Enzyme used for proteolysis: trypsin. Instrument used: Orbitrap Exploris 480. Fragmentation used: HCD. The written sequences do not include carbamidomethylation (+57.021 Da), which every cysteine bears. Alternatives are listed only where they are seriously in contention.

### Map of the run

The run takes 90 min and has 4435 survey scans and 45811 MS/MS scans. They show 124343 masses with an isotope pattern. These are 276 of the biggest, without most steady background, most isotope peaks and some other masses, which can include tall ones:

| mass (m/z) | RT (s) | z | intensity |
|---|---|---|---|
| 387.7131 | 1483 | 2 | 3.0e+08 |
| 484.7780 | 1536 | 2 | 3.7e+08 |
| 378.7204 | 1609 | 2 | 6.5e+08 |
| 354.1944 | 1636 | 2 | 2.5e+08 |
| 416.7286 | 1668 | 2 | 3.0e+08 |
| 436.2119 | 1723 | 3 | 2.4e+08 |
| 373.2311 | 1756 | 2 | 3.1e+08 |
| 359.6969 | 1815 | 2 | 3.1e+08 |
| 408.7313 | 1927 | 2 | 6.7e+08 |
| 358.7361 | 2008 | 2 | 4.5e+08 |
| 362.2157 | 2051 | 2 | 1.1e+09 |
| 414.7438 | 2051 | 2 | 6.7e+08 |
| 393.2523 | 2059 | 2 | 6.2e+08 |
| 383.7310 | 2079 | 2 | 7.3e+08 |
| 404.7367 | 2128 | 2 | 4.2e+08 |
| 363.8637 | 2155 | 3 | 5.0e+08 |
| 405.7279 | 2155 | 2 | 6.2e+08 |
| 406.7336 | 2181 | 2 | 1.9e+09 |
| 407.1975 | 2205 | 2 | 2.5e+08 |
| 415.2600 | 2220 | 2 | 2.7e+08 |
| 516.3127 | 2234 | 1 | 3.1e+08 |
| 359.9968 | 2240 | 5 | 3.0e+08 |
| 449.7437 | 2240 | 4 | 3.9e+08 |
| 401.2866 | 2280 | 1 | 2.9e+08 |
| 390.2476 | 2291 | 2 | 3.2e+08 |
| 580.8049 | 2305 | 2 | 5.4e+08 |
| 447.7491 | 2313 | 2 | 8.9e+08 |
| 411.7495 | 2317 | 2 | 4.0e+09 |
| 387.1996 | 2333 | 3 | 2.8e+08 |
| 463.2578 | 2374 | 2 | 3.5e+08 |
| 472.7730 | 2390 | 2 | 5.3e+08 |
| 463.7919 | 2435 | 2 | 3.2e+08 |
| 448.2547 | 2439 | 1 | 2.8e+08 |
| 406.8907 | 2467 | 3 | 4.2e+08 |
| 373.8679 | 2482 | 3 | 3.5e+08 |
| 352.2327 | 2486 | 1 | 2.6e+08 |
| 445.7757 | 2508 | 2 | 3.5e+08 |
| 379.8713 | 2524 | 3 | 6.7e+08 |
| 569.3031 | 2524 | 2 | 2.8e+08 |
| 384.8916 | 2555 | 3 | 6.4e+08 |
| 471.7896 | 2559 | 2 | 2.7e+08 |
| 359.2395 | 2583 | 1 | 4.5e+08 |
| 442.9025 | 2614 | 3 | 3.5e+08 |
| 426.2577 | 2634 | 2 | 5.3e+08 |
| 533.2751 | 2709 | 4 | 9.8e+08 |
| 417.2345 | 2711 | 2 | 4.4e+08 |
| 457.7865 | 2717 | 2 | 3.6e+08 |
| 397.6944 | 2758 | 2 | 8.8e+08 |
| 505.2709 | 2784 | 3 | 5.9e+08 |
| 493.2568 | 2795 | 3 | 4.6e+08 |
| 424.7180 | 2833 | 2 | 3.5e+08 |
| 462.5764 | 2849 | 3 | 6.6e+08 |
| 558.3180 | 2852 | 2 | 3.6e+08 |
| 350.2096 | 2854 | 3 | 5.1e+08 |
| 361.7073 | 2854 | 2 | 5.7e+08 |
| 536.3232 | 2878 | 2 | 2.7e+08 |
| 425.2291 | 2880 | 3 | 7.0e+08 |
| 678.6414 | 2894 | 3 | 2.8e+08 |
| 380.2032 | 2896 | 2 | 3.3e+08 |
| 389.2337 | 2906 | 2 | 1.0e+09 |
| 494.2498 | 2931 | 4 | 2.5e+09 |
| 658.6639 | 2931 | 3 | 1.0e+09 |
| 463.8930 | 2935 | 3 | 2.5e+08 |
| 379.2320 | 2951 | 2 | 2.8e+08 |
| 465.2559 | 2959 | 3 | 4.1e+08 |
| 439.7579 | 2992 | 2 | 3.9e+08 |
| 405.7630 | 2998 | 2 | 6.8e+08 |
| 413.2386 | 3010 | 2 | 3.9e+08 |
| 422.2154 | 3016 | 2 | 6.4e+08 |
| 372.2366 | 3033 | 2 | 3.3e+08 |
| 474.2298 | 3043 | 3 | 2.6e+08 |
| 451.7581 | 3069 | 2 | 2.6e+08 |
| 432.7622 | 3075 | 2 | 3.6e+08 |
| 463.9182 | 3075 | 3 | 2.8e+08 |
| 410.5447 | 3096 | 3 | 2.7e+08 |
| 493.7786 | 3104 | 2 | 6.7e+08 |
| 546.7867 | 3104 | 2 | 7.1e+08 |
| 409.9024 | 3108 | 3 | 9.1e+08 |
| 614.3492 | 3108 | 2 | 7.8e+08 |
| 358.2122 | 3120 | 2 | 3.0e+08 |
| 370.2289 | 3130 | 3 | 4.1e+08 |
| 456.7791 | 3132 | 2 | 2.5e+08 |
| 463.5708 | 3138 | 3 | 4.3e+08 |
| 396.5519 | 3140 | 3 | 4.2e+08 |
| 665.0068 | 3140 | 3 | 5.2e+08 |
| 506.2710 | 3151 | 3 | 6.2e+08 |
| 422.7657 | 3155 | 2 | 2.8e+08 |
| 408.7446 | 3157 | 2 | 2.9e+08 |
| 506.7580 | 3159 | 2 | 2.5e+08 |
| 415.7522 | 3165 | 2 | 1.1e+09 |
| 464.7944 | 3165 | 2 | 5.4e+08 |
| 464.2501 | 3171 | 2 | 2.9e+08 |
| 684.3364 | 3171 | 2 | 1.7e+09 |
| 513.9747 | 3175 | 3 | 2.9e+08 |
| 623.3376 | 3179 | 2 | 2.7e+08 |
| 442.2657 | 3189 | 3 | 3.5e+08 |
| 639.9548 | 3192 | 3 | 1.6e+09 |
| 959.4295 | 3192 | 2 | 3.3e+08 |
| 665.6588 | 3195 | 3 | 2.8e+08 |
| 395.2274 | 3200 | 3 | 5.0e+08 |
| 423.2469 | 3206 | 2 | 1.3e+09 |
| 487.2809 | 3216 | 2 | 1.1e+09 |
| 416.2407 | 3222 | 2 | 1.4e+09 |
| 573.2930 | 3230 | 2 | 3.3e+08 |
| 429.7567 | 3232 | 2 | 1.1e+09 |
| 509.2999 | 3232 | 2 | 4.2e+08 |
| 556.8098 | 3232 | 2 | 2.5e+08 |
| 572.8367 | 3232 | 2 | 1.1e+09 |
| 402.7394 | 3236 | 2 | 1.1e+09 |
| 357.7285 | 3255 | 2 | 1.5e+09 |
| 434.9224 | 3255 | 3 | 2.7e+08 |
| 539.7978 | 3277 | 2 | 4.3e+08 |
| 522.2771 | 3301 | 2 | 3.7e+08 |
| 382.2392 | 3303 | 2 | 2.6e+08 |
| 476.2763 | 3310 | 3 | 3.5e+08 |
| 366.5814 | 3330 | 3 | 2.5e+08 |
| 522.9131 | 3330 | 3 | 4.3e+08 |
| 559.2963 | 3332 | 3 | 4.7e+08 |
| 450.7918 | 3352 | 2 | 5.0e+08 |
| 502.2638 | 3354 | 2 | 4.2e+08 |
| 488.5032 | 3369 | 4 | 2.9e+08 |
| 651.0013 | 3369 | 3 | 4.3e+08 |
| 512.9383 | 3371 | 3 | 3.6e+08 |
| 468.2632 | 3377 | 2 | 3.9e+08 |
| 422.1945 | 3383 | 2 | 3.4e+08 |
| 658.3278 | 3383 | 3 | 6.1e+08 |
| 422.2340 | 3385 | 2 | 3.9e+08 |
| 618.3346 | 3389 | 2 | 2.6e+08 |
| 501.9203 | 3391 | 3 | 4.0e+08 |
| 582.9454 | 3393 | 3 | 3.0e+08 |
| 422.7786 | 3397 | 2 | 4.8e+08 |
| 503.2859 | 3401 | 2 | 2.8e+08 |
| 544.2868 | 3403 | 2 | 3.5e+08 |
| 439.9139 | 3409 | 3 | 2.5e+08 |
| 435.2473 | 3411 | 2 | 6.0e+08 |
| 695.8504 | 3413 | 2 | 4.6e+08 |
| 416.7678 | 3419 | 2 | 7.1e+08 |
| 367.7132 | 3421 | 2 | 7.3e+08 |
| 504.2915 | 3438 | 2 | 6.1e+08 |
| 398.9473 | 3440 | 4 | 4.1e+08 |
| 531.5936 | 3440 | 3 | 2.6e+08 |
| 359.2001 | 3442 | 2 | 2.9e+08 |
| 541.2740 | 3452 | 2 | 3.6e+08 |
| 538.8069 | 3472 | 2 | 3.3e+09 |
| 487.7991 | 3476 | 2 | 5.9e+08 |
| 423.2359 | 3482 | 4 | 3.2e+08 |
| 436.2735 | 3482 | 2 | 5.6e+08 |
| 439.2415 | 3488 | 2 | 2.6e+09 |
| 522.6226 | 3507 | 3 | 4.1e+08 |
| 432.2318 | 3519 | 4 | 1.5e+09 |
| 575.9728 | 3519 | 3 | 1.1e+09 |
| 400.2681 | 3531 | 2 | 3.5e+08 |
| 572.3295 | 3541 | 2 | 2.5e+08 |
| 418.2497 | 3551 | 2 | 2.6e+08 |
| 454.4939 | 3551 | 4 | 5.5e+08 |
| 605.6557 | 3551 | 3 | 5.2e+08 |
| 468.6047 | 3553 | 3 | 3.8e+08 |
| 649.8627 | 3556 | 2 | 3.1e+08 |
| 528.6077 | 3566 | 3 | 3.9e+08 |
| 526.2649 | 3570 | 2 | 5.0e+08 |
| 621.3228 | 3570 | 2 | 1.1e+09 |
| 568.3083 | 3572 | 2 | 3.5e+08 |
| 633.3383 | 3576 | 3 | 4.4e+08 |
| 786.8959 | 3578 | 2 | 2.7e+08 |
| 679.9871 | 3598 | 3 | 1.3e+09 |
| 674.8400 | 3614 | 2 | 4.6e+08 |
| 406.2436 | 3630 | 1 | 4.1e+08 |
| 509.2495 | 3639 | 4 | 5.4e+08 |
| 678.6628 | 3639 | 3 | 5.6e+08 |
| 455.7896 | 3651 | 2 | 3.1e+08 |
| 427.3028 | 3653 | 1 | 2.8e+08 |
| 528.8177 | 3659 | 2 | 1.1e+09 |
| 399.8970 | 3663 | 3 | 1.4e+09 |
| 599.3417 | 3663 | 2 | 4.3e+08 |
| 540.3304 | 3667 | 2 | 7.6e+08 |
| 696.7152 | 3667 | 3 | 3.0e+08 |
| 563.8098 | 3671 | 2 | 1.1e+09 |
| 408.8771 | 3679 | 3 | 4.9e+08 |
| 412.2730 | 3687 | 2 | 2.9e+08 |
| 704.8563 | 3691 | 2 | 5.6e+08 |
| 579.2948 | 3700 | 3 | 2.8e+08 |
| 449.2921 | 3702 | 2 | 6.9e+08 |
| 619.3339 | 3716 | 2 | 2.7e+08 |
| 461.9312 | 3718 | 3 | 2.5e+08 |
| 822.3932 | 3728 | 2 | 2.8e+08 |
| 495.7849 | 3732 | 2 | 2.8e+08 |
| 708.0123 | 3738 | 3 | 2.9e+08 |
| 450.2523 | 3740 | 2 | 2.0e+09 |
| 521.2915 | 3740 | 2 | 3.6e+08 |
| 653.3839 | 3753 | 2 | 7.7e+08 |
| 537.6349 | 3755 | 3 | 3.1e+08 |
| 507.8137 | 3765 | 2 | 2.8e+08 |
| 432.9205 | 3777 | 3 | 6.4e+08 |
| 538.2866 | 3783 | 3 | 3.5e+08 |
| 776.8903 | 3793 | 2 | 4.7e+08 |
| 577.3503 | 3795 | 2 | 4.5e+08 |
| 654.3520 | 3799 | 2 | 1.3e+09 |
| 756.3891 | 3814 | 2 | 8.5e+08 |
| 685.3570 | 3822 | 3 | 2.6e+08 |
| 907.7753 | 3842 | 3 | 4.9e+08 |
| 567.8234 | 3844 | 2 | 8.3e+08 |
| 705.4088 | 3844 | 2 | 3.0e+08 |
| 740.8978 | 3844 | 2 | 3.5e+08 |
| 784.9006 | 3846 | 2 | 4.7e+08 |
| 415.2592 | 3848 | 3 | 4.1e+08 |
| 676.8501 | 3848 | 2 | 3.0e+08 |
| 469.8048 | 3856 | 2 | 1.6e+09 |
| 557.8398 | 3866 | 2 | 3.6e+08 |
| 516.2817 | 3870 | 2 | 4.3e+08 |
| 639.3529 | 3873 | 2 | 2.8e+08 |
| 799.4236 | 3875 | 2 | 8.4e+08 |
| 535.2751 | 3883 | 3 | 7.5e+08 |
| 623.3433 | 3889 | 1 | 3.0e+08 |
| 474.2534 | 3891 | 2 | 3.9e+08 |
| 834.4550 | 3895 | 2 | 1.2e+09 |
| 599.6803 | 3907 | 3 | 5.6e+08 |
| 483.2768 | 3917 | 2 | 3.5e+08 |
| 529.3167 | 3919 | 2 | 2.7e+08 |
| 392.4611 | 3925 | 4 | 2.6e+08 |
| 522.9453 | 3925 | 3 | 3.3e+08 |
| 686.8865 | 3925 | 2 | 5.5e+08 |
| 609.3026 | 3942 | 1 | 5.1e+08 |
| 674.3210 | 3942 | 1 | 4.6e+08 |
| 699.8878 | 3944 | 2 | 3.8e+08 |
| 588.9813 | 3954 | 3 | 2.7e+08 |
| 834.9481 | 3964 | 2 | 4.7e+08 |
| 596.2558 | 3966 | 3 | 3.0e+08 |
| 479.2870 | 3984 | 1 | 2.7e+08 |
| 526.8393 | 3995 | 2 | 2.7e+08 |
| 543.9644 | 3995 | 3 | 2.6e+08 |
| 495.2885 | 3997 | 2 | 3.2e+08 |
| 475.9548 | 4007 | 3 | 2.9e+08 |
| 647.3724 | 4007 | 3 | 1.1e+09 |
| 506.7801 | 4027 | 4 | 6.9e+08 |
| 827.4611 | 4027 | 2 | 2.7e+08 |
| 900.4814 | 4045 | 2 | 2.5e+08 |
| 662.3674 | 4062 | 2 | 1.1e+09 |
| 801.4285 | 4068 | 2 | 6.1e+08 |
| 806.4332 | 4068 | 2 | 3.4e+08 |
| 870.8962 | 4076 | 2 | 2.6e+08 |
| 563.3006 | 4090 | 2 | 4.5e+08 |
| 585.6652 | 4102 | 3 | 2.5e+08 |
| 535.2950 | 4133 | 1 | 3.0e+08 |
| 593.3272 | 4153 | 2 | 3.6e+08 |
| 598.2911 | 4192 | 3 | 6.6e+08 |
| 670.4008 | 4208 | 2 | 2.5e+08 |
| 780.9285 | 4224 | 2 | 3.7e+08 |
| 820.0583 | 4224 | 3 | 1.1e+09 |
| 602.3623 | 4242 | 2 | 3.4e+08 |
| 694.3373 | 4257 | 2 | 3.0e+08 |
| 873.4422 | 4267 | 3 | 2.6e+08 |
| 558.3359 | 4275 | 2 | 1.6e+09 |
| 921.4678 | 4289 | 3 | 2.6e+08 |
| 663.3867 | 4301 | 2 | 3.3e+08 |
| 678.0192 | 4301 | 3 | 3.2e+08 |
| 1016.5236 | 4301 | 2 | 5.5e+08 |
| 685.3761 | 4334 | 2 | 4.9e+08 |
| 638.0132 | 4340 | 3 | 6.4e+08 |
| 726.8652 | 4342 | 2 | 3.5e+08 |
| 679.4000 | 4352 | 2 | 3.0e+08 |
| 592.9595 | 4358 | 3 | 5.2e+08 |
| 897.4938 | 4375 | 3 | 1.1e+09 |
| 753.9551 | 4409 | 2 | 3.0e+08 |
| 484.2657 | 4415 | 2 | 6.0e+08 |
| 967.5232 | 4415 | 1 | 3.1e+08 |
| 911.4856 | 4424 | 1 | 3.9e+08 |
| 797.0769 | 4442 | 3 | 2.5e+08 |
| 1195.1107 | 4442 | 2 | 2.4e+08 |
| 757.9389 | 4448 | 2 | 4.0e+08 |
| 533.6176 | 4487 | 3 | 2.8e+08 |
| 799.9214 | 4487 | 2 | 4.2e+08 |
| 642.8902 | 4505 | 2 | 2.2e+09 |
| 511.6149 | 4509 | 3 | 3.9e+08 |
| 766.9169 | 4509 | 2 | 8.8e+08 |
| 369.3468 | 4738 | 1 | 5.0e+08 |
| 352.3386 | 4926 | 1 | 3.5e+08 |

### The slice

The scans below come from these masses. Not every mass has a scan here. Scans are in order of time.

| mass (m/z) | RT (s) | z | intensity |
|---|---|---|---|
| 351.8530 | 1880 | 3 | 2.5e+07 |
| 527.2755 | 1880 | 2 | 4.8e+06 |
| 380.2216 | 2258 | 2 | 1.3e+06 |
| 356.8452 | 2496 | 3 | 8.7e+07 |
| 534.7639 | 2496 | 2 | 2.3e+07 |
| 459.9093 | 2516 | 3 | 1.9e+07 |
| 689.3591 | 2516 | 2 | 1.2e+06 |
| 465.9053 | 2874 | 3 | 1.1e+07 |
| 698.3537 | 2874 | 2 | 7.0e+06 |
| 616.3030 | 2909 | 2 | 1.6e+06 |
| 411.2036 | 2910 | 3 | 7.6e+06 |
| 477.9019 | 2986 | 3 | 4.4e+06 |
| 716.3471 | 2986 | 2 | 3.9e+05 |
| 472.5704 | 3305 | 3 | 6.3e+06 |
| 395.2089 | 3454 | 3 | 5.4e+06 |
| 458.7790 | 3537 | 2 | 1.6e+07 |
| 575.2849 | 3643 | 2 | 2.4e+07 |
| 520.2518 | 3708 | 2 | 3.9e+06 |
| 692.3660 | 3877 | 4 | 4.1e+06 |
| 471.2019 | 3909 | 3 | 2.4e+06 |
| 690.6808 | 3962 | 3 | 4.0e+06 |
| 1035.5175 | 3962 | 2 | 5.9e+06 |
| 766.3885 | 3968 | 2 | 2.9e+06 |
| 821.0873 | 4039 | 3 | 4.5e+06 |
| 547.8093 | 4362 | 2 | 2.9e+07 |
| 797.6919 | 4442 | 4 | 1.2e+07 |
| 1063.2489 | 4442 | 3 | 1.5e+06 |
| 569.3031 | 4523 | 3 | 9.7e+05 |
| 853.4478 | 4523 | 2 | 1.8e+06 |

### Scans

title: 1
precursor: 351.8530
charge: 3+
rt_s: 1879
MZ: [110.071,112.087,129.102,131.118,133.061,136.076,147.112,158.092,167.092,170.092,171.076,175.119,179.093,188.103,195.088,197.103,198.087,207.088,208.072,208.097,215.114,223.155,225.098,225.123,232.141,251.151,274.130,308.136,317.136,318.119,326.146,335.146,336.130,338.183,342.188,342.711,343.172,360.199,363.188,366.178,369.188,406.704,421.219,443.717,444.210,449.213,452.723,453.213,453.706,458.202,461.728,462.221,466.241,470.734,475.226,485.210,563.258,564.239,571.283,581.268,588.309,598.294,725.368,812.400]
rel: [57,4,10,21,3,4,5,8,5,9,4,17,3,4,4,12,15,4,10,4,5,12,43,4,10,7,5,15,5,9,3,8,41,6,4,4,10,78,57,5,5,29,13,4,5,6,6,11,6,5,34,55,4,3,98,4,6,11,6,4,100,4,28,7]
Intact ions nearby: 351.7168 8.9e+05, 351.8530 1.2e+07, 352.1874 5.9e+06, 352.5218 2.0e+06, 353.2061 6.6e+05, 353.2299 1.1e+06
Interpreted peaks: 175.119 [y1 +R], 232.141 [y2 +G], 360.199 [y3 +Q], 475.226 [y4 +D], 588.309 [y5 +I], 725.368 [y6 +H], 363.188 [y6²⁺], 812.400 [y7 +S], 406.704 [y7²⁺], 470.734 [y8²⁺ +Q], 466.241 [b4], 158.092 [y1-NH3], 215.114 [y2-NH3], 342.188 [y3-H2O], 343.172 [y3-NH3], 458.202 [y4-NH3], 571.283 [y5-NH3], 461.728 [y8-H2O²⁺], 462.221 [y8-NH3²⁺], 225.123 [b2-NH3], 449.213 [b4-NH3], 197.103 [int(SH-CO)], 207.088 [int(SH-H2O)], 223.155 [int(HI-CO)], 225.098 [int(SH)], 251.151 [int(HI)], 338.183 [int(SHI)], 366.178 [int(HID)], 453.213 [int(SHID)], 110.071 [imm H], 112.087 [imm R-NH3]
Peptide call: LQSHIDQGR
Posterior probability: 99%

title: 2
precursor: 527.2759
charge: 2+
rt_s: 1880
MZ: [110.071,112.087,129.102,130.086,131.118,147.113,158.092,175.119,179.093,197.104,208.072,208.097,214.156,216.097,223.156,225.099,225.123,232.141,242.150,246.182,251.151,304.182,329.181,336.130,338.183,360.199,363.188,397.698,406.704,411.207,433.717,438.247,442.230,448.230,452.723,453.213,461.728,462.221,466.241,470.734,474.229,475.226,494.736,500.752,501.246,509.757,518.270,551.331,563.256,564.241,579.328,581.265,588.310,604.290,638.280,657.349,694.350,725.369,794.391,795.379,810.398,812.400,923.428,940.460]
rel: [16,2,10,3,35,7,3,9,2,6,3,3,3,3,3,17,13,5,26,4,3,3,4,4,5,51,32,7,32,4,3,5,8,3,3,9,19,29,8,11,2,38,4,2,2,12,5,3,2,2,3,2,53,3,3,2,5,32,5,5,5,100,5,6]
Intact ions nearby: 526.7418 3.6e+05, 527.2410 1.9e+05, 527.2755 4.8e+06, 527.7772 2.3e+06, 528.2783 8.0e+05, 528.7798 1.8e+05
Same neutral mass as scan 1, at another charge and at about the same time. The peaks in common include that scan's y3, y4, y5, y6, y6²⁺, y7, y7²⁺ and y8²⁺.
Interpreted peaks: 175.119 [y1 +R], 232.141 [y2 +G], 360.199 [y3 +Q], 475.226 [y4 +D], 588.310 [y5 +I], 725.369 [y6 +H], 363.188 [y6²⁺], 812.400 [y7 +S], 406.704 [y7²⁺], 940.460 [y8 +Q], 470.734 [y8²⁺], 242.150 [b2 +LQ], 329.181 [b3 +S], 466.241 [b4 +H], 579.328 [b5 +I], 694.350 [b6 +D], 158.092 [y1-NH3], 794.391 [y7-H2O], 795.379 [y7-NH3], 397.698 [y7-H2O²⁺], 923.428 [y8-NH3], 461.728 [y8-H2O²⁺], 462.221 [y8-NH3²⁺], 225.123 [b2-NH3], 448.230 [b4-H2O], 214.156 [a2], 438.247 [a4], 551.331 [a5], 518.270 [p-H2O²⁺], 197.104 [int(SH-CO)], 216.097 [int(QS)], 223.156 [int(HI-CO)], 225.099 [int(SH)], 251.151 [int(HI)], 338.183 [int(SHI)], 453.213 [int(SHID)], 110.071 [imm H], 112.087 [imm R-NH3]
Peptide call: LQSHIDQGR
Posterior probability: 99%

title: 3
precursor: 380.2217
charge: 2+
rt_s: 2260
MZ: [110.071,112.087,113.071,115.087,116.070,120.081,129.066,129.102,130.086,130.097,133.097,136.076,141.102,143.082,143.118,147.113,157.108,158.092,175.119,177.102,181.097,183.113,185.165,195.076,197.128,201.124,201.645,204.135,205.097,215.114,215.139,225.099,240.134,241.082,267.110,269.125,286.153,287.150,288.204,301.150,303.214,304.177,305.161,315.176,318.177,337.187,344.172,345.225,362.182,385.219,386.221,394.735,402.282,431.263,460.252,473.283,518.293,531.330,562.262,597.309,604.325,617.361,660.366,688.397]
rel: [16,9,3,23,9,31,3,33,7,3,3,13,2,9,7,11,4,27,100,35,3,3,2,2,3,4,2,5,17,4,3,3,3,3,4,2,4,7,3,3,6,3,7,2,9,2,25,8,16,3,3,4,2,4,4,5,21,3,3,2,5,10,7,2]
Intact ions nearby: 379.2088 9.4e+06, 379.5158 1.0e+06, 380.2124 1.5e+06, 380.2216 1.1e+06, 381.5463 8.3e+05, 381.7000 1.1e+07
Interpreted peaks: 147.113 [y1 +K], 204.135 [y2 +G], 318.177 [y3 +N], 431.263 [y4 +L], 518.293 [y5 +S], 617.361 [y6 +V], 688.397 [y7 +A], 143.082 [b2 +AA], 129.102 [y1-H2O], 130.086 [y1-NH3], 301.150 [y3-NH3], 115.087 [a2]
Peptide call: AAVSLNGK
Posterior probability: 99%

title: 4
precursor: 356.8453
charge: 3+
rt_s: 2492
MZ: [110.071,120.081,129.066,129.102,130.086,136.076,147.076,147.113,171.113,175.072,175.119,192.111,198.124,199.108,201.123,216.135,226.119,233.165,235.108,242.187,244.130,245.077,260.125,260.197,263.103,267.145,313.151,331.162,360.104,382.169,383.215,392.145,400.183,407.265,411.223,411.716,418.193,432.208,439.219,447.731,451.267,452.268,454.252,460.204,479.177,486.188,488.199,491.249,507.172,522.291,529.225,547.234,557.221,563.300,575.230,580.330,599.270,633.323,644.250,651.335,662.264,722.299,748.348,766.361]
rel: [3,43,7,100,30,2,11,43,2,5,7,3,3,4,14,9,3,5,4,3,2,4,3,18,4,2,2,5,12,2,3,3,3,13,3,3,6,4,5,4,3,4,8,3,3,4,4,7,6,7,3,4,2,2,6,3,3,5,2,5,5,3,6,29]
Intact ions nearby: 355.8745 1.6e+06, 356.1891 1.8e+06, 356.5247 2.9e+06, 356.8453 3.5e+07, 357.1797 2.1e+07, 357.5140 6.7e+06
Interpreted peaks: 147.113 [y1 +K], 260.197 [y2 +L], 407.265 [y3 +F], 522.291 [y4 +D], 651.335 [y5 +E], 766.361 [y6 +D], 447.731 [y7²⁺ +K], 491.249 [y8²⁺ +S], 175.072 [b2 +SS], 418.193 [b4 +KD], 547.234 [b5 +E], 662.264 [b6 +D], 129.102 [y1-H2O], 130.086 [y1-NH3], 242.187 [y2-H2O], 633.323 [y5-H2O], 748.348 [y6-H2O], 439.219 [y7-NH3²⁺], 400.183 [b4-H2O], 529.225 [b5-H2O], 644.250 [b6-H2O], 147.076 [a2], 198.124 [int(SK-H2O)], 216.135 [int(SK)], 235.108 [int(DF-CO)], 244.130 [int(KD)], 245.077 [int(DE)], 263.103 [int(DF)], 313.151 [int(SKD-H2O)], 331.162 [int(SKD)], 360.104 [int(DED)], 392.145 [int(EDF)], 460.204 [int(SKDE)], 488.199 [int(KDED)], 507.172 [int(DEDF)], 120.081 [imm F]
Peptide call: SSKDEDFLK
Posterior probability: 99%

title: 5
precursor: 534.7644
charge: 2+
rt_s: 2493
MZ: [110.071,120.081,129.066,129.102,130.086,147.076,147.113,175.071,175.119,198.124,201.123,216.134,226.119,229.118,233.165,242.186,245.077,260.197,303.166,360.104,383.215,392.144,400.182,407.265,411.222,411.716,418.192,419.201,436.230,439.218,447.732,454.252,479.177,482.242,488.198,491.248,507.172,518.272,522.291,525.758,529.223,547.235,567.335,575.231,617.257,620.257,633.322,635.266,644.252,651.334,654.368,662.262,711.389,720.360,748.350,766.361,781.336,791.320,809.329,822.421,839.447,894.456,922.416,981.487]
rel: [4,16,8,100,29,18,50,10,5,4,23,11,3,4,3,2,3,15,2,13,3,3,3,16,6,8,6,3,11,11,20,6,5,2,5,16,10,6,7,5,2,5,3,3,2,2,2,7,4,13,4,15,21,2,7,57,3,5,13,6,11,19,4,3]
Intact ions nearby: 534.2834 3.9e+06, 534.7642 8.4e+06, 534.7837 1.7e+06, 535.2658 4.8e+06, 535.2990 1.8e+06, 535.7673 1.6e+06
The same neutral mass as scan 4, at another charge and at about the same time. The peaks in common include that scan's y1, y2, y3, y4, y5, y6, y7²⁺ and y8²⁺.
Interpreted peaks: 147.113 [y1 +K], 260.197 [y2 +L], 407.265 [y3 +F], 522.291 [y4 +D], 651.334 [y5 +E], 766.361 [y6 +D], 894.456 [y7 +K], 447.732 [y7²⁺], 981.487 [y8 +S], 491.248 [y8²⁺], 175.071 [b2 +SS], 303.166 [b3 +K], 418.192 [b4 +D], 547.235 [b5 +E], 662.262 [b6 +D], 809.329 [b7 +F], 922.416 [b8 +L], 129.102 [y1-H2O], 130.086 [y1-NH3], 242.186 [y2-H2O], 633.322 [y5-H2O], 748.350 [y6-H2O], 439.218 [y7-NH3²⁺], 482.242 [y8-H2O²⁺], 400.182 [b4-H2O], 529.223 [b5-H2O], 644.252 [b6-H2O], 791.320 [b7-H2O], 147.076 [a2], 781.336 [a7], 525.758 [p-H2O²⁺], 198.124 [int(SK-H2O)], 216.134 [int(SK)], 245.077 [int(DE)], 360.104 [int(DED)], 392.144 [int(EDF)], 488.198 [int(KDED)], 507.172 [int(DEDF)], 120.081 [imm F]
Peptide call: SSKDEDFLK
Posterior probability: 99%

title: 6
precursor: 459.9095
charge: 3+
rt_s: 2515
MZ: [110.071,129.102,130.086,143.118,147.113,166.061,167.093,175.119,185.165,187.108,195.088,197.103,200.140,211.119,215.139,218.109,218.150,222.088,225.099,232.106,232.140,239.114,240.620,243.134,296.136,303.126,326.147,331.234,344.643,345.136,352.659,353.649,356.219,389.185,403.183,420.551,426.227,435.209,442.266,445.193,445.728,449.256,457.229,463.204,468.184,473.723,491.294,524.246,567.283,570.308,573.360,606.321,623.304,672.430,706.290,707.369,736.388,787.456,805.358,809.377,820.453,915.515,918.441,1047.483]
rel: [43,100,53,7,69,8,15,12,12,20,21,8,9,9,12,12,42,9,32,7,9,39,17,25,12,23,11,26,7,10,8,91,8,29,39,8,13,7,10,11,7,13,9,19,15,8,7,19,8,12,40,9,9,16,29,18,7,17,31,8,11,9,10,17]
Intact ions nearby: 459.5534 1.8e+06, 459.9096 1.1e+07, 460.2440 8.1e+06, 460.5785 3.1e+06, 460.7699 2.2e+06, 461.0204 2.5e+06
Interpreted peaks: 147.113 [y1 +K], 218.150 [y2 +A], 331.234 [y3 +L], 573.360 [y5 +IE], 672.430 [y6 +V], 787.456 [y7 +D], 915.515 [y8 +Q], 570.308 [y10²⁺ +SH], 426.227 [y11³⁺ +H], 239.114 [b2 +TH], 326.147 [b3 +S], 463.204 [b4 +H], 232.106 [b4²⁺], 296.136 [b5²⁺ +Q], 706.290 [b6 +D], 353.649 [b6²⁺], 805.358 [b7 +V], 403.183 [b7²⁺], 918.441 [b8 +I], 1047.483 [b9 +E], 524.246 [b9²⁺], 129.102 [y1-H2O], 130.086 [y1-NH3], 200.140 [y2-H2O], 442.266 [y4-H2O], 449.256 [y8-H2O²⁺], 445.193 [b4-H2O], 344.643 [b6-H2O²⁺], 345.136 [b6-NH3²⁺], 211.119 [a2], 435.209 [a4], 197.103 [int(HS-CO)], 215.139 [int(IE-CO)], 225.099 [int(HS)], 243.134 [int(IE)], 356.219 [int(IEL)], 457.229 [int(DVIE)], 468.184 [int(SHQD)], 110.071 [imm H]
Peptide call: THSHQDVIELAK
Posterior probability: 99%

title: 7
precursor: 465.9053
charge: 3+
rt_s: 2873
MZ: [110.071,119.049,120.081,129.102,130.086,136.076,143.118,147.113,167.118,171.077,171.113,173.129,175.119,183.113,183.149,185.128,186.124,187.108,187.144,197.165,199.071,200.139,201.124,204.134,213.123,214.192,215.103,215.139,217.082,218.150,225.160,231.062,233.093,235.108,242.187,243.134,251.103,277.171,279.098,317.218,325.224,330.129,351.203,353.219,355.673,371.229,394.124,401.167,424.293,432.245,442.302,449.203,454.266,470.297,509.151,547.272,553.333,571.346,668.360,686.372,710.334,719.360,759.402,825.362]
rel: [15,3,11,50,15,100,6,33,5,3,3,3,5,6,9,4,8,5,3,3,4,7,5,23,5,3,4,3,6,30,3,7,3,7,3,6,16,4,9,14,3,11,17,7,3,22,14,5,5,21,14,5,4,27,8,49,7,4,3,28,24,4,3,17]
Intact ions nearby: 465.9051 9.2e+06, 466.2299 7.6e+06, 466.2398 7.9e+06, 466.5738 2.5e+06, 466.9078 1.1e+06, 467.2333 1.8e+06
Interpreted peaks: 147.113 [y1 +K], 218.150 [y2 +A], 317.218 [y3 +V], 432.245 [y4 +D], 547.272 [y5 +D], 710.334 [y6 +Y], 355.673 [y6²⁺], 825.362 [y7 +D], 242.187 [b2 +KI], 371.229 [b3 +E], 470.297 [b4 +V], 571.346 [b5 +T], 686.372 [b6 +D], 129.102 [y1-H2O], 130.086 [y1-NH3], 200.139 [y2-H2O], 201.124 [y2-NH3], 225.160 [b2-NH3], 353.219 [b3-H2O], 553.333 [b5-H2O], 277.171 [b5-H2O²⁺], 668.360 [b6-H2O], 214.192 [a2], 442.302 [a4], 143.118 [int(VA-CO)], 171.113 [int(VA)], 187.108 [int(DV-CO)], 199.071 [int(TD-H2O)], 215.103 [int(DV)], 215.139 [int(IE-CO)], 217.082 [int(TD)], 231.062 [int(DD)], 243.134 [int(IE)], 251.103 [int(DY-CO)], 279.098 [int(DY)], 330.129 [int(DDV)], 394.124 [int(DYD)], 401.167 [int(DDVA)], 509.151 [int(DYDD)], 136.076 [imm Y]
Peptide call: KIEVTDYDDVAK
Posterior probability: 99%

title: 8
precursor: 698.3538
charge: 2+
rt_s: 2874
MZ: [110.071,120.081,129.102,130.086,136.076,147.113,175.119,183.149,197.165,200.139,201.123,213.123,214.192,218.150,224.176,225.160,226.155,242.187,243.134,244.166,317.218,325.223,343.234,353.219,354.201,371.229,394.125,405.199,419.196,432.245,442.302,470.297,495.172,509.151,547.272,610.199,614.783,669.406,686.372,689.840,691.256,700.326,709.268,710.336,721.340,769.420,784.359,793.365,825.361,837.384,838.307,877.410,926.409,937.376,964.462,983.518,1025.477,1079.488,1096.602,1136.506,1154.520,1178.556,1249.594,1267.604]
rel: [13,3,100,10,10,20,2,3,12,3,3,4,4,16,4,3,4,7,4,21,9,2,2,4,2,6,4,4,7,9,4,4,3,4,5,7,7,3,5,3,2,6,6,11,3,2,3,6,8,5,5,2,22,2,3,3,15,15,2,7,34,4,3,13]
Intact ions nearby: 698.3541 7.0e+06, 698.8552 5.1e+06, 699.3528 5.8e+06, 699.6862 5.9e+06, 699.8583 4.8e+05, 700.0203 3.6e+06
The same neutral mass as scan 7, at another charge and at about the same time. The peaks in common include that scan's b6, y1, y2, y3, y4, y5, y6 and y7.
Interpreted peaks: 147.113 [y1 +K], 218.150 [y2 +A], 317.218 [y3 +V], 432.245 [y4 +D], 547.272 [y5 +D], 710.336 [y6 +Y], 825.361 [y7 +D], 926.409 [y8 +T], 1025.477 [y9 +V], 1154.520 [y10 +E], 1267.604 [y11 +I], 242.187 [b2 +KI], 371.229 [b3 +E], 470.297 [b4 +V], 686.372 [b6 +TD], 964.462 [b8 +YD], 1079.488 [b9 +D], 1178.556 [b10 +V], 1249.594 [b11 +A], 129.102 [y1-H2O], 130.086 [y1-NH3], 200.139 [y2-H2O], 201.123 [y2-NH3], 1136.506 [y10-H2O], 224.176 [b2-H2O], 225.160 [b2-NH3], 353.219 [b3-H2O], 354.201 [b3-NH3], 214.192 [a2], 343.234 [a3], 442.302 [a4], 689.840 [p-NH3²⁺], 243.134 [int(IE)], 394.125 [int(DYD)], 495.172 [int(TDYD)], 509.151 [int(DYDD)], 136.076 [imm Y]
Peptide call: KIEVTDYDDVAK
Posterior probability: 99%

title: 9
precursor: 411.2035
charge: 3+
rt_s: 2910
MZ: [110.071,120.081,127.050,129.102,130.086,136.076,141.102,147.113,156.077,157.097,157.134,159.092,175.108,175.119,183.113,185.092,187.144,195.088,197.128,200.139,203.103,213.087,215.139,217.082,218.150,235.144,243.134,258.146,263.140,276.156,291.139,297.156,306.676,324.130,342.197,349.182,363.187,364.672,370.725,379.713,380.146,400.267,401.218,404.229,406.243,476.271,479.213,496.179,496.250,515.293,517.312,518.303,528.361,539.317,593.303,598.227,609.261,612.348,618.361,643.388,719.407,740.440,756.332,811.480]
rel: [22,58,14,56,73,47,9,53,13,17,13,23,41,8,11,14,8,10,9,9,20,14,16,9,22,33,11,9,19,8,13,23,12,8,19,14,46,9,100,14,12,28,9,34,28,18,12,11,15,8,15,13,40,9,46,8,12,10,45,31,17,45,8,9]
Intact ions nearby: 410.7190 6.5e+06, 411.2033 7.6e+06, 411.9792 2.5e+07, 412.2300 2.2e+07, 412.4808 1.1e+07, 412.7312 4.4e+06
Interpreted peaks: 147.113 [y1 +K], 276.156 [y2 +E], 363.187 [y3 +S], 476.271 [y4 +I], 496.179 [b5], 609.261 [b6 +L], 756.332 [b7 +F], 129.102 [y1-H2O], 130.086 [y1-NH3], 258.146 [y2-H2O], 324.130 [int(GHE)], 110.071 [imm H], 120.081 [imm F]
Peptide call: GDGHELFISEK
Posterior probability: 99%
Looks chimeric with: VYTDLELAPDKPRK, charge 4, m/z 411.98; its peaks: 263.140 [b2], 400.267 [y3], 479.213 [b4], 528.361 [y4], 643.388 [y5], 740.440 [y6], 811.480 [y7]

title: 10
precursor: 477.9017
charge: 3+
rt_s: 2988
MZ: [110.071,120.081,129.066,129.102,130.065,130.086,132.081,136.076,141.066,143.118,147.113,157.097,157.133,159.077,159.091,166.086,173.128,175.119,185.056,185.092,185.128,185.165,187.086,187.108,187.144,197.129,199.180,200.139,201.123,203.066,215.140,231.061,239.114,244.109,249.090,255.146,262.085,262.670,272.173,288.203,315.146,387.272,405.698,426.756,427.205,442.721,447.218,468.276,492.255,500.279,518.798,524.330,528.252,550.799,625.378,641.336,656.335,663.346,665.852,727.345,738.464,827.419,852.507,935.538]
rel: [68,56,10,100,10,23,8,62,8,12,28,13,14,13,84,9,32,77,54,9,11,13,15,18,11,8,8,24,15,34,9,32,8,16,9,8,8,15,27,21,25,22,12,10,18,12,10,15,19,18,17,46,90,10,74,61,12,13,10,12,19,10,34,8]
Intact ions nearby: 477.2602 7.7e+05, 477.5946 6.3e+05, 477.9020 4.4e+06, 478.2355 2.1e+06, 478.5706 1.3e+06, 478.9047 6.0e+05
Interpreted peaks: 175.119 [y1 +R], 288.203 [y2 +I], 387.272 [y3 +V], 524.330 [y4 +H], 262.670 [y4²⁺], 625.378 [y5 +T], 738.464 [y6 +I], 852.507 [y7 +N], 426.756 [y7²⁺], 500.279 [y8²⁺ +M[+15.9949]], 550.799 [y9²⁺ +T], 231.061 [b2 +DD], 935.538 [y8-CH4SO], 468.276 [y8-CH4SO²⁺], 518.798 [y9-CH4SO²⁺], 203.066 [a2], 110.071 [imm H]
Peptide call: DDTTM[+15.9949]NITHVIR
Posterior probability: 99%

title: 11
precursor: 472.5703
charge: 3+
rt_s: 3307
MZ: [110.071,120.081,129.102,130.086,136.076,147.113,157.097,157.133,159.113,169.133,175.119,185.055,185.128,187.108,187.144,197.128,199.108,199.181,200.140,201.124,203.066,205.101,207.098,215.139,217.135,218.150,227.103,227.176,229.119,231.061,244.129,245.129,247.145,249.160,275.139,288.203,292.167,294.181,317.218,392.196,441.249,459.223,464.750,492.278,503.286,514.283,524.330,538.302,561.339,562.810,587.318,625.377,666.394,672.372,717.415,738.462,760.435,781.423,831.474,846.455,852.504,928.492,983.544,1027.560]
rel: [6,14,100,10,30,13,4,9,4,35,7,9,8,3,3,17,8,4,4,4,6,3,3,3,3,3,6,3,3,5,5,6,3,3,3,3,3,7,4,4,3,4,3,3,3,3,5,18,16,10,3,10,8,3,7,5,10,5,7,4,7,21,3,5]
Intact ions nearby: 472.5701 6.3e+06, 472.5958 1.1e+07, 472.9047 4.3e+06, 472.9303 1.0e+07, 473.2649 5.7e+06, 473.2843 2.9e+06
Against scan 10, the neutral mass is about 15.99 Da lighter. Shared peaks include scan 10's b2, y1, y2, y4, y5, y6 and y7. Shifted by that mass, divided by the ion's charge: that scan's y8²⁺ to 492.278.
Interpreted peaks: 175.119 [y1 +R], 288.203 [y2 +I], 524.330 [y4 +HV], 625.377 [y5 +T], 738.462 [y6 +I], 852.504 [y7 +N], 983.544 [y8 +M], 492.278 [y8²⁺], 231.061 [b2 +DD], 203.066 [a2], 110.071 [imm H]
Peptide call: DDTTMNITHVIR
Posterior probability: 90%

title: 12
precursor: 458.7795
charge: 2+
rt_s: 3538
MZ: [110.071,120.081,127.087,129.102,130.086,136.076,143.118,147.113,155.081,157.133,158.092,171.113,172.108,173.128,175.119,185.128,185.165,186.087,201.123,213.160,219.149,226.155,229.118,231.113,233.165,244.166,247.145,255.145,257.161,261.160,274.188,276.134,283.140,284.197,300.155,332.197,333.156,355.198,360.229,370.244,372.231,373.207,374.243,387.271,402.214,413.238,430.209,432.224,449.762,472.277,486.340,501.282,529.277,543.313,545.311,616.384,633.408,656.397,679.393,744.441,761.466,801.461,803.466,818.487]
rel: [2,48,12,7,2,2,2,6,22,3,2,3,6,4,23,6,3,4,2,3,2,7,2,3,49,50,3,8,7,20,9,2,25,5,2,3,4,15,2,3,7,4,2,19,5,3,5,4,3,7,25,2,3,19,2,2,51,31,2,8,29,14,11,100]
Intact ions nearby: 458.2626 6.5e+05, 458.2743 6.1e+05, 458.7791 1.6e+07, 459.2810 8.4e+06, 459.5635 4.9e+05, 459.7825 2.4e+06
Interpreted peaks: 147.113 [y1 +K], 244.166 [y2 +P], 373.207 [y3 +E], 472.277 [y4 +V], 543.313 [y5 +A], 656.397 [y6 +L], 803.466 [y7 +F], 261.160 [b2 +LF], 374.243 [b3 +L], 129.102 [y1-H2O], 130.086 [y1-NH3], 226.155 [y2-H2O], 355.198 [y3-H2O], 233.165 [a2], 284.197 [int(LAV)], 300.155 [int(AVE)], 332.197 [int(FLA)], 413.238 [int(LAVE)], 120.081 [imm F]
Peptide call: LFLAVEPK
Posterior probability: 99%

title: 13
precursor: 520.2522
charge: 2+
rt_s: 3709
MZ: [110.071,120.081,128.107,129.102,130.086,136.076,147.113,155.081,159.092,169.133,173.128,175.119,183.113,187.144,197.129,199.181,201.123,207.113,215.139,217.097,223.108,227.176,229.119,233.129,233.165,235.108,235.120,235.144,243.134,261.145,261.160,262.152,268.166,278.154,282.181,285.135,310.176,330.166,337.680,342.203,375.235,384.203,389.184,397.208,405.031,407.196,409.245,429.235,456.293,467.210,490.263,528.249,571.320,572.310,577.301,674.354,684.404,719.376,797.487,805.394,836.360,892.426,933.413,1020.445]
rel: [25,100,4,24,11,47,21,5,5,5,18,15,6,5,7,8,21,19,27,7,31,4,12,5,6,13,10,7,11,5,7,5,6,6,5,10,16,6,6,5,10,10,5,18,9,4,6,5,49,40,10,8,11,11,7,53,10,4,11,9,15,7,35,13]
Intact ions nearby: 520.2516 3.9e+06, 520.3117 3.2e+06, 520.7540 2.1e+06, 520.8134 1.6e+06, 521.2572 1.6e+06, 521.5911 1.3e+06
Interpreted peaks: 147.113 [y1 +K], 278.154 [y2 +M], 407.196 [y3 +E], 577.301 [y5 +GL], 674.354 [y6 +P], 337.680 [y6²⁺], 805.394 [y7 +M], 892.426 [y8 +S], 235.108 [b2 +FS], 129.102 [y1-H2O], 130.086 [y1-NH3], 389.184 [y3-H2O], 217.097 [b2-H2O], 207.113 [a2], 268.166 [int(PGL)], 397.208 [int(PGLE)], 528.249 [int(PGLEM)], 120.081 [imm F]
Peptide call: FSMPGLEMK
Posterior probability: 99%

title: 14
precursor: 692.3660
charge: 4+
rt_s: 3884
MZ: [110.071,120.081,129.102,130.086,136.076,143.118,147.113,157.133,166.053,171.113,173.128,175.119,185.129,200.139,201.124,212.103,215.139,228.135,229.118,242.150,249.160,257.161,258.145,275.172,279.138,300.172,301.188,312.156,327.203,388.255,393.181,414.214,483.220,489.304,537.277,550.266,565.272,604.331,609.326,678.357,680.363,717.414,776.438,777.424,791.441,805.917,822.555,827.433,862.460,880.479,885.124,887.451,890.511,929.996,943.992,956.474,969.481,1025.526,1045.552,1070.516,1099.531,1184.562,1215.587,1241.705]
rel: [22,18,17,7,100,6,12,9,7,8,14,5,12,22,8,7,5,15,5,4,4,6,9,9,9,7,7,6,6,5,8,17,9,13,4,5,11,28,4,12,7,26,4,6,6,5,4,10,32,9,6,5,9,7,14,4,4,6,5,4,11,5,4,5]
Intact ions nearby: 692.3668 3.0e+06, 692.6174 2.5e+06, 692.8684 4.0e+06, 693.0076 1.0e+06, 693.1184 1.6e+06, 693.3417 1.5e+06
Interpreted peaks: 147.113 [y1 +K], 275.172 [y2 +Q], 388.255 [y3 +L], 489.304 [y4 +T], 604.331 [y5 +D], 717.414 [y6 +L], 880.479 [y7 +Y], 1215.587 [y10 +GDY], 885.124 [y24³⁺], 171.113 [b2 +IG], 242.150 [b3 +A], 565.272 [b6 +GEH], 678.357 [b7 +L], 791.441 [b8 +L], 890.511 [b9 +V], 1241.705 [b12 +ITH], 776.438 [b15²⁺ +PNV], 862.460 [b17²⁺ +GD], 943.992 [b18²⁺ +Y], 1025.526 [b19²⁺ +Y], 129.102 [y1-H2O], 130.086 [y1-NH3], 257.161 [y2-H2O], 258.145 [y2-NH3], 143.118 [a2], 537.277 [a6], 201.124 [int(LD-CO)], 212.103 [int(PN)], 215.139 [int(IT)], 229.118 [int(LD)], 483.220 [int(PNVGD)], 110.071 [imm H], 136.076 [imm Y]
Peptide call: IGAGEHLLVITHPNVGDYYLDTLQK
Posterior probability: 99%

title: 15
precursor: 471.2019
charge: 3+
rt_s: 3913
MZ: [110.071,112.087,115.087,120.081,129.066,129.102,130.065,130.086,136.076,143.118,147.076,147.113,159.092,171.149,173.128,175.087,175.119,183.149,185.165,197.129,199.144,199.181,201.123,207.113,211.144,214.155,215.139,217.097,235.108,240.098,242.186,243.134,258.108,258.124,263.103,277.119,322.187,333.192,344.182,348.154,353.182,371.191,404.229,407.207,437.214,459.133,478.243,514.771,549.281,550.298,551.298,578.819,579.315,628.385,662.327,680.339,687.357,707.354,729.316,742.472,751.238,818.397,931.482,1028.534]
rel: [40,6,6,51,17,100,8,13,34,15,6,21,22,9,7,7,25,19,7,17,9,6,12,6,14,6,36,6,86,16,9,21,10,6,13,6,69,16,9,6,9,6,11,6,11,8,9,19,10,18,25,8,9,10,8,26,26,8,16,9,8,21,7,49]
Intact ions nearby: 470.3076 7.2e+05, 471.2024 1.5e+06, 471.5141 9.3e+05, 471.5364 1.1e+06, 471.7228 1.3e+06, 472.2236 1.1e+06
Interpreted peaks: nothing assigned
Peptide call: none found

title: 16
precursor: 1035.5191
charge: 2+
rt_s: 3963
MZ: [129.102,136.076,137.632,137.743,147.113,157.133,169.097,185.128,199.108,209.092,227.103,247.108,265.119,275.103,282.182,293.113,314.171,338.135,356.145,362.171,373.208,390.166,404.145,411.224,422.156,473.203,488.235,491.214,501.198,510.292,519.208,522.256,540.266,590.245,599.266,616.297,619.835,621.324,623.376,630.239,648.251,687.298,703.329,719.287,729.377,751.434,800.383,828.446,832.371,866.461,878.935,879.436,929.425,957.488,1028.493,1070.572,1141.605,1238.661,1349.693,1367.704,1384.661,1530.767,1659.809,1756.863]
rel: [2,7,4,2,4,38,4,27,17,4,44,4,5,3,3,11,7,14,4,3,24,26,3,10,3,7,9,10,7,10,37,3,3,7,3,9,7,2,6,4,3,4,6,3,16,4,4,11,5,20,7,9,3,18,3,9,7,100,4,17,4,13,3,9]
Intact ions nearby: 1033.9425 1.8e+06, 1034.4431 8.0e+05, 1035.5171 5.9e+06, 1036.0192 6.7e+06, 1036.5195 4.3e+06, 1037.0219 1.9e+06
Interpreted peaks: 147.113 [y1 +K], 373.208 [y3 +PE], 488.235 [y4 +D], 616.297 [y5 +Q], 729.377 [y6 +L], 828.446 [y7 +V], 957.488 [y8 +E], 1070.572 [y9 +I], 1141.605 [y10 +A], 1238.661 [y11 +P], 619.835 [y11²⁺], 1367.704 [y12 +E], 1530.767 [y13 +Y], 1659.809 [y14 +E], 1756.863 [y15 +P], 878.935 [y15²⁺], 185.128 [b2 +AI], 314.171 [b3 +E], 411.224 [b4 +P], 540.266 [b5 +E], 703.329 [b6 +Y], 832.371 [b7 +E], 929.425 [b8 +P], 129.102 [y1-H2O], 599.266 [y5-NH3], 1349.693 [y12-H2O], 522.256 [b5-H2O], 157.133 [a2], 169.097 [int(PA)], 199.108 [int(EP-CO)], 209.092 [int(EP-H2O)], 227.103 [int(EP)], 265.119 [int(EY-CO)], 275.103 [int(EY-H2O)], 282.182 [int(PAI)], 293.113 [int(EY)], 338.135 [int(EPE-H2O)], 356.145 [int(EPE)], 390.166 [int(PEY)], 404.145 [int(EYE-H2O)], 422.156 [int(EYE)], 510.292 [int(PAIEV)], 519.208 [int(EPEY)], 623.376 [int(PAIEVL)], 687.298 [int(PEYEPA)], 136.076 [imm Y], 879.436 [y15²⁺ 13C]
Peptide call: AIEPEYEPAIEVLQDPEK
Posterior probability: 99%

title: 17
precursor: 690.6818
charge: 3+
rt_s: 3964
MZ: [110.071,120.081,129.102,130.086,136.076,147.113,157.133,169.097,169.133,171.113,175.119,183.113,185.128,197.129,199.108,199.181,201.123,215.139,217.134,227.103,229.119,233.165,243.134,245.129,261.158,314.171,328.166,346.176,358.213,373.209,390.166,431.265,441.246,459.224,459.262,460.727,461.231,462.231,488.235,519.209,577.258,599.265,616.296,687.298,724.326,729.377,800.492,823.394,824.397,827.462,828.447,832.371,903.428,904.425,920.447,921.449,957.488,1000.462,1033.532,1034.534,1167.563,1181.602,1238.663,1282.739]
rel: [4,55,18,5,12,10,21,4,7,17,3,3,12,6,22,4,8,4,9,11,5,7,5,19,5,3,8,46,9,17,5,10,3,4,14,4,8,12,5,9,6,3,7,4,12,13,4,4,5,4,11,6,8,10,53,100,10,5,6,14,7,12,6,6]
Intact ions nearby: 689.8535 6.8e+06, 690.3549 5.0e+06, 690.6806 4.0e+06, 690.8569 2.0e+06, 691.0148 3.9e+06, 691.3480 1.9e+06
The same neutral mass as scan 16, at another charge and at about the same time. The peaks in common include scan 16's y1, y3, y4, y5, y6, y7, y8 and y11.
Interpreted peaks: 147.113 [y1 +K], 373.209 [y3 +PE], 488.235 [y4 +D], 616.296 [y5 +Q], 729.377 [y6 +L], 828.447 [y7 +V], 957.488 [y8 +E], 1238.663 [y11 +PAI], 185.128 [b2 +AI], 314.171 [b3 +E], 832.371 [b7], 1000.462 [b9 +PA], 129.102 [y1-H2O], 130.086 [y1-NH3], 599.265 [y5-NH3], 157.133 [a2], 136.076 [imm Y]
Peptide call: AIEPEYEPAIEVLQDPEK
Posterior probability: 99%

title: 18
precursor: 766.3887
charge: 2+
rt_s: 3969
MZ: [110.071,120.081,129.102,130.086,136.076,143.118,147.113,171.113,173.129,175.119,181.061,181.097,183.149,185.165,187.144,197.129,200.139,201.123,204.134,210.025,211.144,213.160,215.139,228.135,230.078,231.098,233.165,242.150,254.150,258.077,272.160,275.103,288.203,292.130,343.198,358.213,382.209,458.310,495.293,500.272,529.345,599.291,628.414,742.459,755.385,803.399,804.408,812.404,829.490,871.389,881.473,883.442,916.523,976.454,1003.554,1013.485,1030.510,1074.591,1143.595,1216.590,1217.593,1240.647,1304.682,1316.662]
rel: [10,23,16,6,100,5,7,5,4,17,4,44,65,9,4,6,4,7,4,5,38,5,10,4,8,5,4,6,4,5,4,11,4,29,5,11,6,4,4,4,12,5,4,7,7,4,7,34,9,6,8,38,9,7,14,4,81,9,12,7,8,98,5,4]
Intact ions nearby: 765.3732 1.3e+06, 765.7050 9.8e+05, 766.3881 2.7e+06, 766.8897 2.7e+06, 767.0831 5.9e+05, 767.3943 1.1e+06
Interpreted peaks: 175.119 [y1 +R], 599.291 [y4 +NYF], 755.385 [y6 +GV], 812.404 [y7 +G], 883.442 [y8 +A], 1030.510 [y9 +F], 1143.595 [y10 +I], 1240.647 [y11 +P], 292.130 [b2 +YQ], 1013.485 [y9-NH3], 275.103 [b2-NH3], 183.149 [int(PI-CO)], 211.144 [int(PI)], 358.213 [int(PIF)], 120.081 [imm F], 136.076 [imm Y]
Peptide call: YQPIFAGGVNYFR
Posterior probability: 99%

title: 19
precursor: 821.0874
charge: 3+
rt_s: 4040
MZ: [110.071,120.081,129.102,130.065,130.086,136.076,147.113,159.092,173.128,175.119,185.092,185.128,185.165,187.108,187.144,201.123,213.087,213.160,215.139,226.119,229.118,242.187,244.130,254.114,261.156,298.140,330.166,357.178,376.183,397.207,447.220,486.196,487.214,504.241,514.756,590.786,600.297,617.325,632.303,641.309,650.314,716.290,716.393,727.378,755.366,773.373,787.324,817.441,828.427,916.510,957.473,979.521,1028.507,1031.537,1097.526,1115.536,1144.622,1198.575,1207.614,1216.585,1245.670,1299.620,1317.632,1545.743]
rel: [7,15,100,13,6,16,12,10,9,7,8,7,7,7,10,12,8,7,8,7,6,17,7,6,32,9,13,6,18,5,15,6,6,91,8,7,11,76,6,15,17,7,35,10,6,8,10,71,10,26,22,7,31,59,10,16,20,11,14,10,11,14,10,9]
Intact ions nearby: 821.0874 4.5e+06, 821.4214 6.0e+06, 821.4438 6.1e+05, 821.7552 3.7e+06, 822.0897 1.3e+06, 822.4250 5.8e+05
Interpreted peaks: 147.113 [y1 +K], 261.156 [y2 +N], 376.183 [y3 +D], 447.220 [y4 +A], 504.241 [y5 +G], 617.325 [y6 +L], 716.393 [y7 +V], 817.441 [y8 +T], 916.510 [y9 +V], 1031.537 [y10 +D], 1144.622 [y11 +L], 1245.670 [y12 +T], 242.187 [b2 +KL], 727.378 [b6], 828.427 [b7 +T], 957.473 [b8 +E], 1028.507 [b9 +A], 514.756 [b9²⁺], 1115.536 [b10 +S], 1216.585 [b11 +T], 1317.632 [b12 +T], 1545.743 [b14 +LD], 773.373 [b14²⁺], 129.102 [y1-H2O], 130.086 [y1-NH3], 244.130 [y2-NH3], 487.214 [y5-NH3], 600.297 [y6-NH3], 1097.526 [b10-H2O], 1198.575 [b11-H2O], 1299.620 [b12-H2O], 650.314 [b12-H2O²⁺], 173.128 [int(VT-CO)], 185.092 [int(PD-CO)], 185.165 [int(VL-CO)], 187.144 [int(TL-CO)], 201.123 [int(VT)], 213.087 [int(PD)], 213.160 [int(VL)], 215.139 [int(TL)], 229.118 [int(LD)], 330.166 [int(TLD)], 357.178 [int(LGAD)], 486.196 [int(PDSW)], 716.290 [int(PDSWTE)], 159.092 [imm W]
Peptide call: KLPDSWTEASTTLDVTVLGADNK
Posterior probability: 99%

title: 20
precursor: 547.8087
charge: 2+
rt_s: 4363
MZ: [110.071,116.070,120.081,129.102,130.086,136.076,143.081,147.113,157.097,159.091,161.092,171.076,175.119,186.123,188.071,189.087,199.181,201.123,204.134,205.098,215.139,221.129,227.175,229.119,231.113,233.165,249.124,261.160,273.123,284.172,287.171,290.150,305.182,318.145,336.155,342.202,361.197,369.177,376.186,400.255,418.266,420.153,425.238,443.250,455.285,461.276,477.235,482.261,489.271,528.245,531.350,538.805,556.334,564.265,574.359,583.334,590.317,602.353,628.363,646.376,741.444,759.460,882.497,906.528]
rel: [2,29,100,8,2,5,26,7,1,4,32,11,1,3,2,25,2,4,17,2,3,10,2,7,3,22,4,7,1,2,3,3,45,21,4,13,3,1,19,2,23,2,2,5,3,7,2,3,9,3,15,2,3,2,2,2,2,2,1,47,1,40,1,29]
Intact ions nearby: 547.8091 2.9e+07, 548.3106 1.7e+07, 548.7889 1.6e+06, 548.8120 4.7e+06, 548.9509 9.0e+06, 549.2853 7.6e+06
Interpreted peaks: 147.113 [y1 +K], 204.134 [y2 +G], 305.182 [y3 +T], 418.266 [y4 +I], 531.350 [y5 +I], 646.376 [y6 +D], 759.460 [y7 +L], 906.528 [y8 +F], 189.087 [b2 +ST], 336.155 [b3 +F], 564.265 [b5 +LD], 129.102 [y1-H2O], 130.086 [y1-NH3], 186.123 [y2-H2O], 287.171 [y3-H2O], 400.255 [y4-H2O], 628.363 [y6-H2O], 741.444 [y7-H2O], 171.076 [b2-H2O], 318.145 [b3-H2O], 161.092 [a2], 538.805 [p-H2O²⁺], 199.181 [int(II-CO)], 201.123 [int(LD-CO)], 215.139 [int(IT)], 221.129 [int(TF-CO)], 227.175 [int(II)], 229.119 [int(LD)], 231.113 [int(TF-H2O)], 233.165 [int(FL-CO)], 249.124 [int(TF)], 261.160 [int(FL)], 342.202 [int(LDI)], 376.186 [int(FLD)], 443.250 [int(DIIT)], 455.285 [int(LDII)], 477.235 [int(TFLD)], 489.271 [int(FLDI)], 120.081 [imm F]
Peptide call: STFLDIITGK
Posterior probability: 99%

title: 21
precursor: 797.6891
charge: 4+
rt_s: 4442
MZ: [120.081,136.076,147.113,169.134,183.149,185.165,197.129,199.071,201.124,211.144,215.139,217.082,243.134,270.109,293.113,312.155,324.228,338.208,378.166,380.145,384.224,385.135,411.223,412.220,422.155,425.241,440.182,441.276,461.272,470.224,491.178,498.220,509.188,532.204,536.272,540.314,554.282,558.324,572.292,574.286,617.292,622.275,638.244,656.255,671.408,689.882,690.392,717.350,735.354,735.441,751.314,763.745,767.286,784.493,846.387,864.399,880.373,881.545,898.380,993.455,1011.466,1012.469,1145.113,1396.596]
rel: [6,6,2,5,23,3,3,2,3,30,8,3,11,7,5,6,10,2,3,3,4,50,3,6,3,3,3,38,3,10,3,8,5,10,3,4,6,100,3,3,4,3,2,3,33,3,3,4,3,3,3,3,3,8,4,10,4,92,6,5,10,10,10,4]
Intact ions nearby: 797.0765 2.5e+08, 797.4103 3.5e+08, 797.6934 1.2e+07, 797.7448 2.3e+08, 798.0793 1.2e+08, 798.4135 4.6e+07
Interpreted peaks: 147.113 [y1 +K], 1145.113 [y20²⁺], 763.745 [y20³⁺], 185.165 [a2], 136.076 [imm Y]
Peptide call: IVPVDVYIPGCPPRPESLVYGLLQLQHK
Posterior probability: 60%
Looks chimeric with: ELLSEYEFPGDDIPIIPGSGLK, charge 3, m/z 797.08; its peaks: 243.134 [b2], 461.272 [y5], 558.324 [y6], 572.292 [b5], 671.408 [y7], 735.354 [b6], 784.493 [y8], 864.399 [b7], 881.545 [y9], 1011.466 [b8]

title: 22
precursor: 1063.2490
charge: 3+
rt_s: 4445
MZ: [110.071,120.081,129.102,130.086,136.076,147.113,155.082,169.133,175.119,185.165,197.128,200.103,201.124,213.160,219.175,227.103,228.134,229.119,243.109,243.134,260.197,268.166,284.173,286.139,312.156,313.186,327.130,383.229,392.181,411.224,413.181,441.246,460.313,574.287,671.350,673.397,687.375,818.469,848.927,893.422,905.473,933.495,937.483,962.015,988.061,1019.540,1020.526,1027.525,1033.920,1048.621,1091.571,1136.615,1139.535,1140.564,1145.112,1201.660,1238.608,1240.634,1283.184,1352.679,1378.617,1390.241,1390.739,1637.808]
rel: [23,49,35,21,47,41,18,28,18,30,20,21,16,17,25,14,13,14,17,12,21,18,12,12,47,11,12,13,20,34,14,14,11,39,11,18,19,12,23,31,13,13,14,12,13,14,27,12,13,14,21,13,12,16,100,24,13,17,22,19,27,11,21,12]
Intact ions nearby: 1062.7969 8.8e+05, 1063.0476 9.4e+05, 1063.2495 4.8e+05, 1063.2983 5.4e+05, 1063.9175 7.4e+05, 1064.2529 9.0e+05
Interpreted peaks: 147.113 [y1 +K], 284.173 [y2 +H], 988.061 [y17²⁺], 1145.112 [y20²⁺ +PGC], 1201.660 [y21²⁺ +I], 1283.184 [y22²⁺ +Y], 1390.241 [y24²⁺ +DV], 213.160 [b2 +IV], 129.102 [y1-H2O], 130.086 [y1-NH3], 185.165 [a2], 268.166 [int(IPG)], 312.156 [int(PVD)], 411.224 [int(VPVD)], 574.287 [int(PVDVY)], 687.375 [int(PVDVYI)], 110.071 [imm H], 136.076 [imm Y], 1390.739 [y24²⁺ 13C]
Peptide call: IVPVDVYIPGCPPRPESLVYGLLQLQHK
Posterior probability: 90%

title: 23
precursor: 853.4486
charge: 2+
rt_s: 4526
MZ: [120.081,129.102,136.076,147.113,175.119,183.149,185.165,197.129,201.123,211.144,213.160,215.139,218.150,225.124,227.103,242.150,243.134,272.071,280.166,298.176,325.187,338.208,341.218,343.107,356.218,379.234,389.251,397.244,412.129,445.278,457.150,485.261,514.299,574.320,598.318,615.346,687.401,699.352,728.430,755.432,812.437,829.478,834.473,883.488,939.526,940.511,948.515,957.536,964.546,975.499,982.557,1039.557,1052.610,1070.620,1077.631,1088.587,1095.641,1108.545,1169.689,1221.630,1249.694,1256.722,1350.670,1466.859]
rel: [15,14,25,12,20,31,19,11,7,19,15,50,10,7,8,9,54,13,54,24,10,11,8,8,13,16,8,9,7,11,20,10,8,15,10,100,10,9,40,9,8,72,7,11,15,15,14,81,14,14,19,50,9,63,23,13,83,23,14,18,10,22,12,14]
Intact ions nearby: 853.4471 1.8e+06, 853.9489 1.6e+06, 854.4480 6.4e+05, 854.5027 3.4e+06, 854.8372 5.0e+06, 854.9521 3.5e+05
Interpreted peaks: 147.113 [y1 +K], 218.150 [y2 +A], 445.278 [y4 +NI], 574.320 [y5 +E], 687.401 [y6 +I], 834.473 [y7 +F], 948.515 [y8 +N], 1108.545 [y9 +C], 1221.630 [y10 +L], 1350.670 [y11 +E], 243.134 [b2 +EI], 356.218 [b3 +I], 485.261 [b4 +E], 129.102 [y1-H2O], 201.123 [y2-NH3], 225.124 [b2-H2O], 338.208 [b3-H2O], 215.139 [a2], 120.081 [imm F]
Peptide call: EIIELCNFIENIAK
Posterior probability: 99%

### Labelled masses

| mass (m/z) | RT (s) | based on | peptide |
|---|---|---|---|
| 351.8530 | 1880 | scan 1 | LQSHIDQGR |
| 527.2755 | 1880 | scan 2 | LQSHIDQGR |
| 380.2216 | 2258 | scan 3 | AAVSLNGK |
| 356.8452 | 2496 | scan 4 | SSKDEDFLK |
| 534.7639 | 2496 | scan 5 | SSKDEDFLK |
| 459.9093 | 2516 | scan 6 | THSHQDVIELAK |
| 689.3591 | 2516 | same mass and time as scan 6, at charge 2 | THSHQDVIELAK |
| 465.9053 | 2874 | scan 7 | KIEVTDYDDVAK |
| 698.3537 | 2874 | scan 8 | KIEVTDYDDVAK |
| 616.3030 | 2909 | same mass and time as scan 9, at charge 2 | GDGHELFISEK |
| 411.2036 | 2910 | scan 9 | GDGHELFISEK |
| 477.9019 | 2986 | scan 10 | DDTTM[+15.9949]NITHVIR |
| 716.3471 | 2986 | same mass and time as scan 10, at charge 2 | DDTTM[+15.9949]NITHVIR |
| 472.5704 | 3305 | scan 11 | DDTTMNITHVIR |
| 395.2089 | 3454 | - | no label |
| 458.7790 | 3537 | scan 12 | LFLAVEPK |
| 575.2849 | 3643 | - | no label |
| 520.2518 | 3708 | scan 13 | FSMPGLEMK |
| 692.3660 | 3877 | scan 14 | IGAGEHLLVITHPNVGDYYLDTLQK |
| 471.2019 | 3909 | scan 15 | no label |
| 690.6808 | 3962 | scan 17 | AIEPEYEPAIEVLQDPEK |
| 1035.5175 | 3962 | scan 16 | AIEPEYEPAIEVLQDPEK |
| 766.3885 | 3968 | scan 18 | YQPIFAGGVNYFR |
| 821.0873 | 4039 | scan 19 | KLPDSWTEASTTLDVTVLGADNK |
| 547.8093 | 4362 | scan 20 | STFLDIITGK |
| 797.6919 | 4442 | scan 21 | IVPVDVYIPGCPPRPESLVYGLLQLQHK (uncertain) |
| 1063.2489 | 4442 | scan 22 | IVPVDVYIPGCPPRPESLVYGLLQLQHK |
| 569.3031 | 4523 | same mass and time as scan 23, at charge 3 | EIIELCNFIENIAK |
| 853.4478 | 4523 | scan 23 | EIIELCNFIENIAK |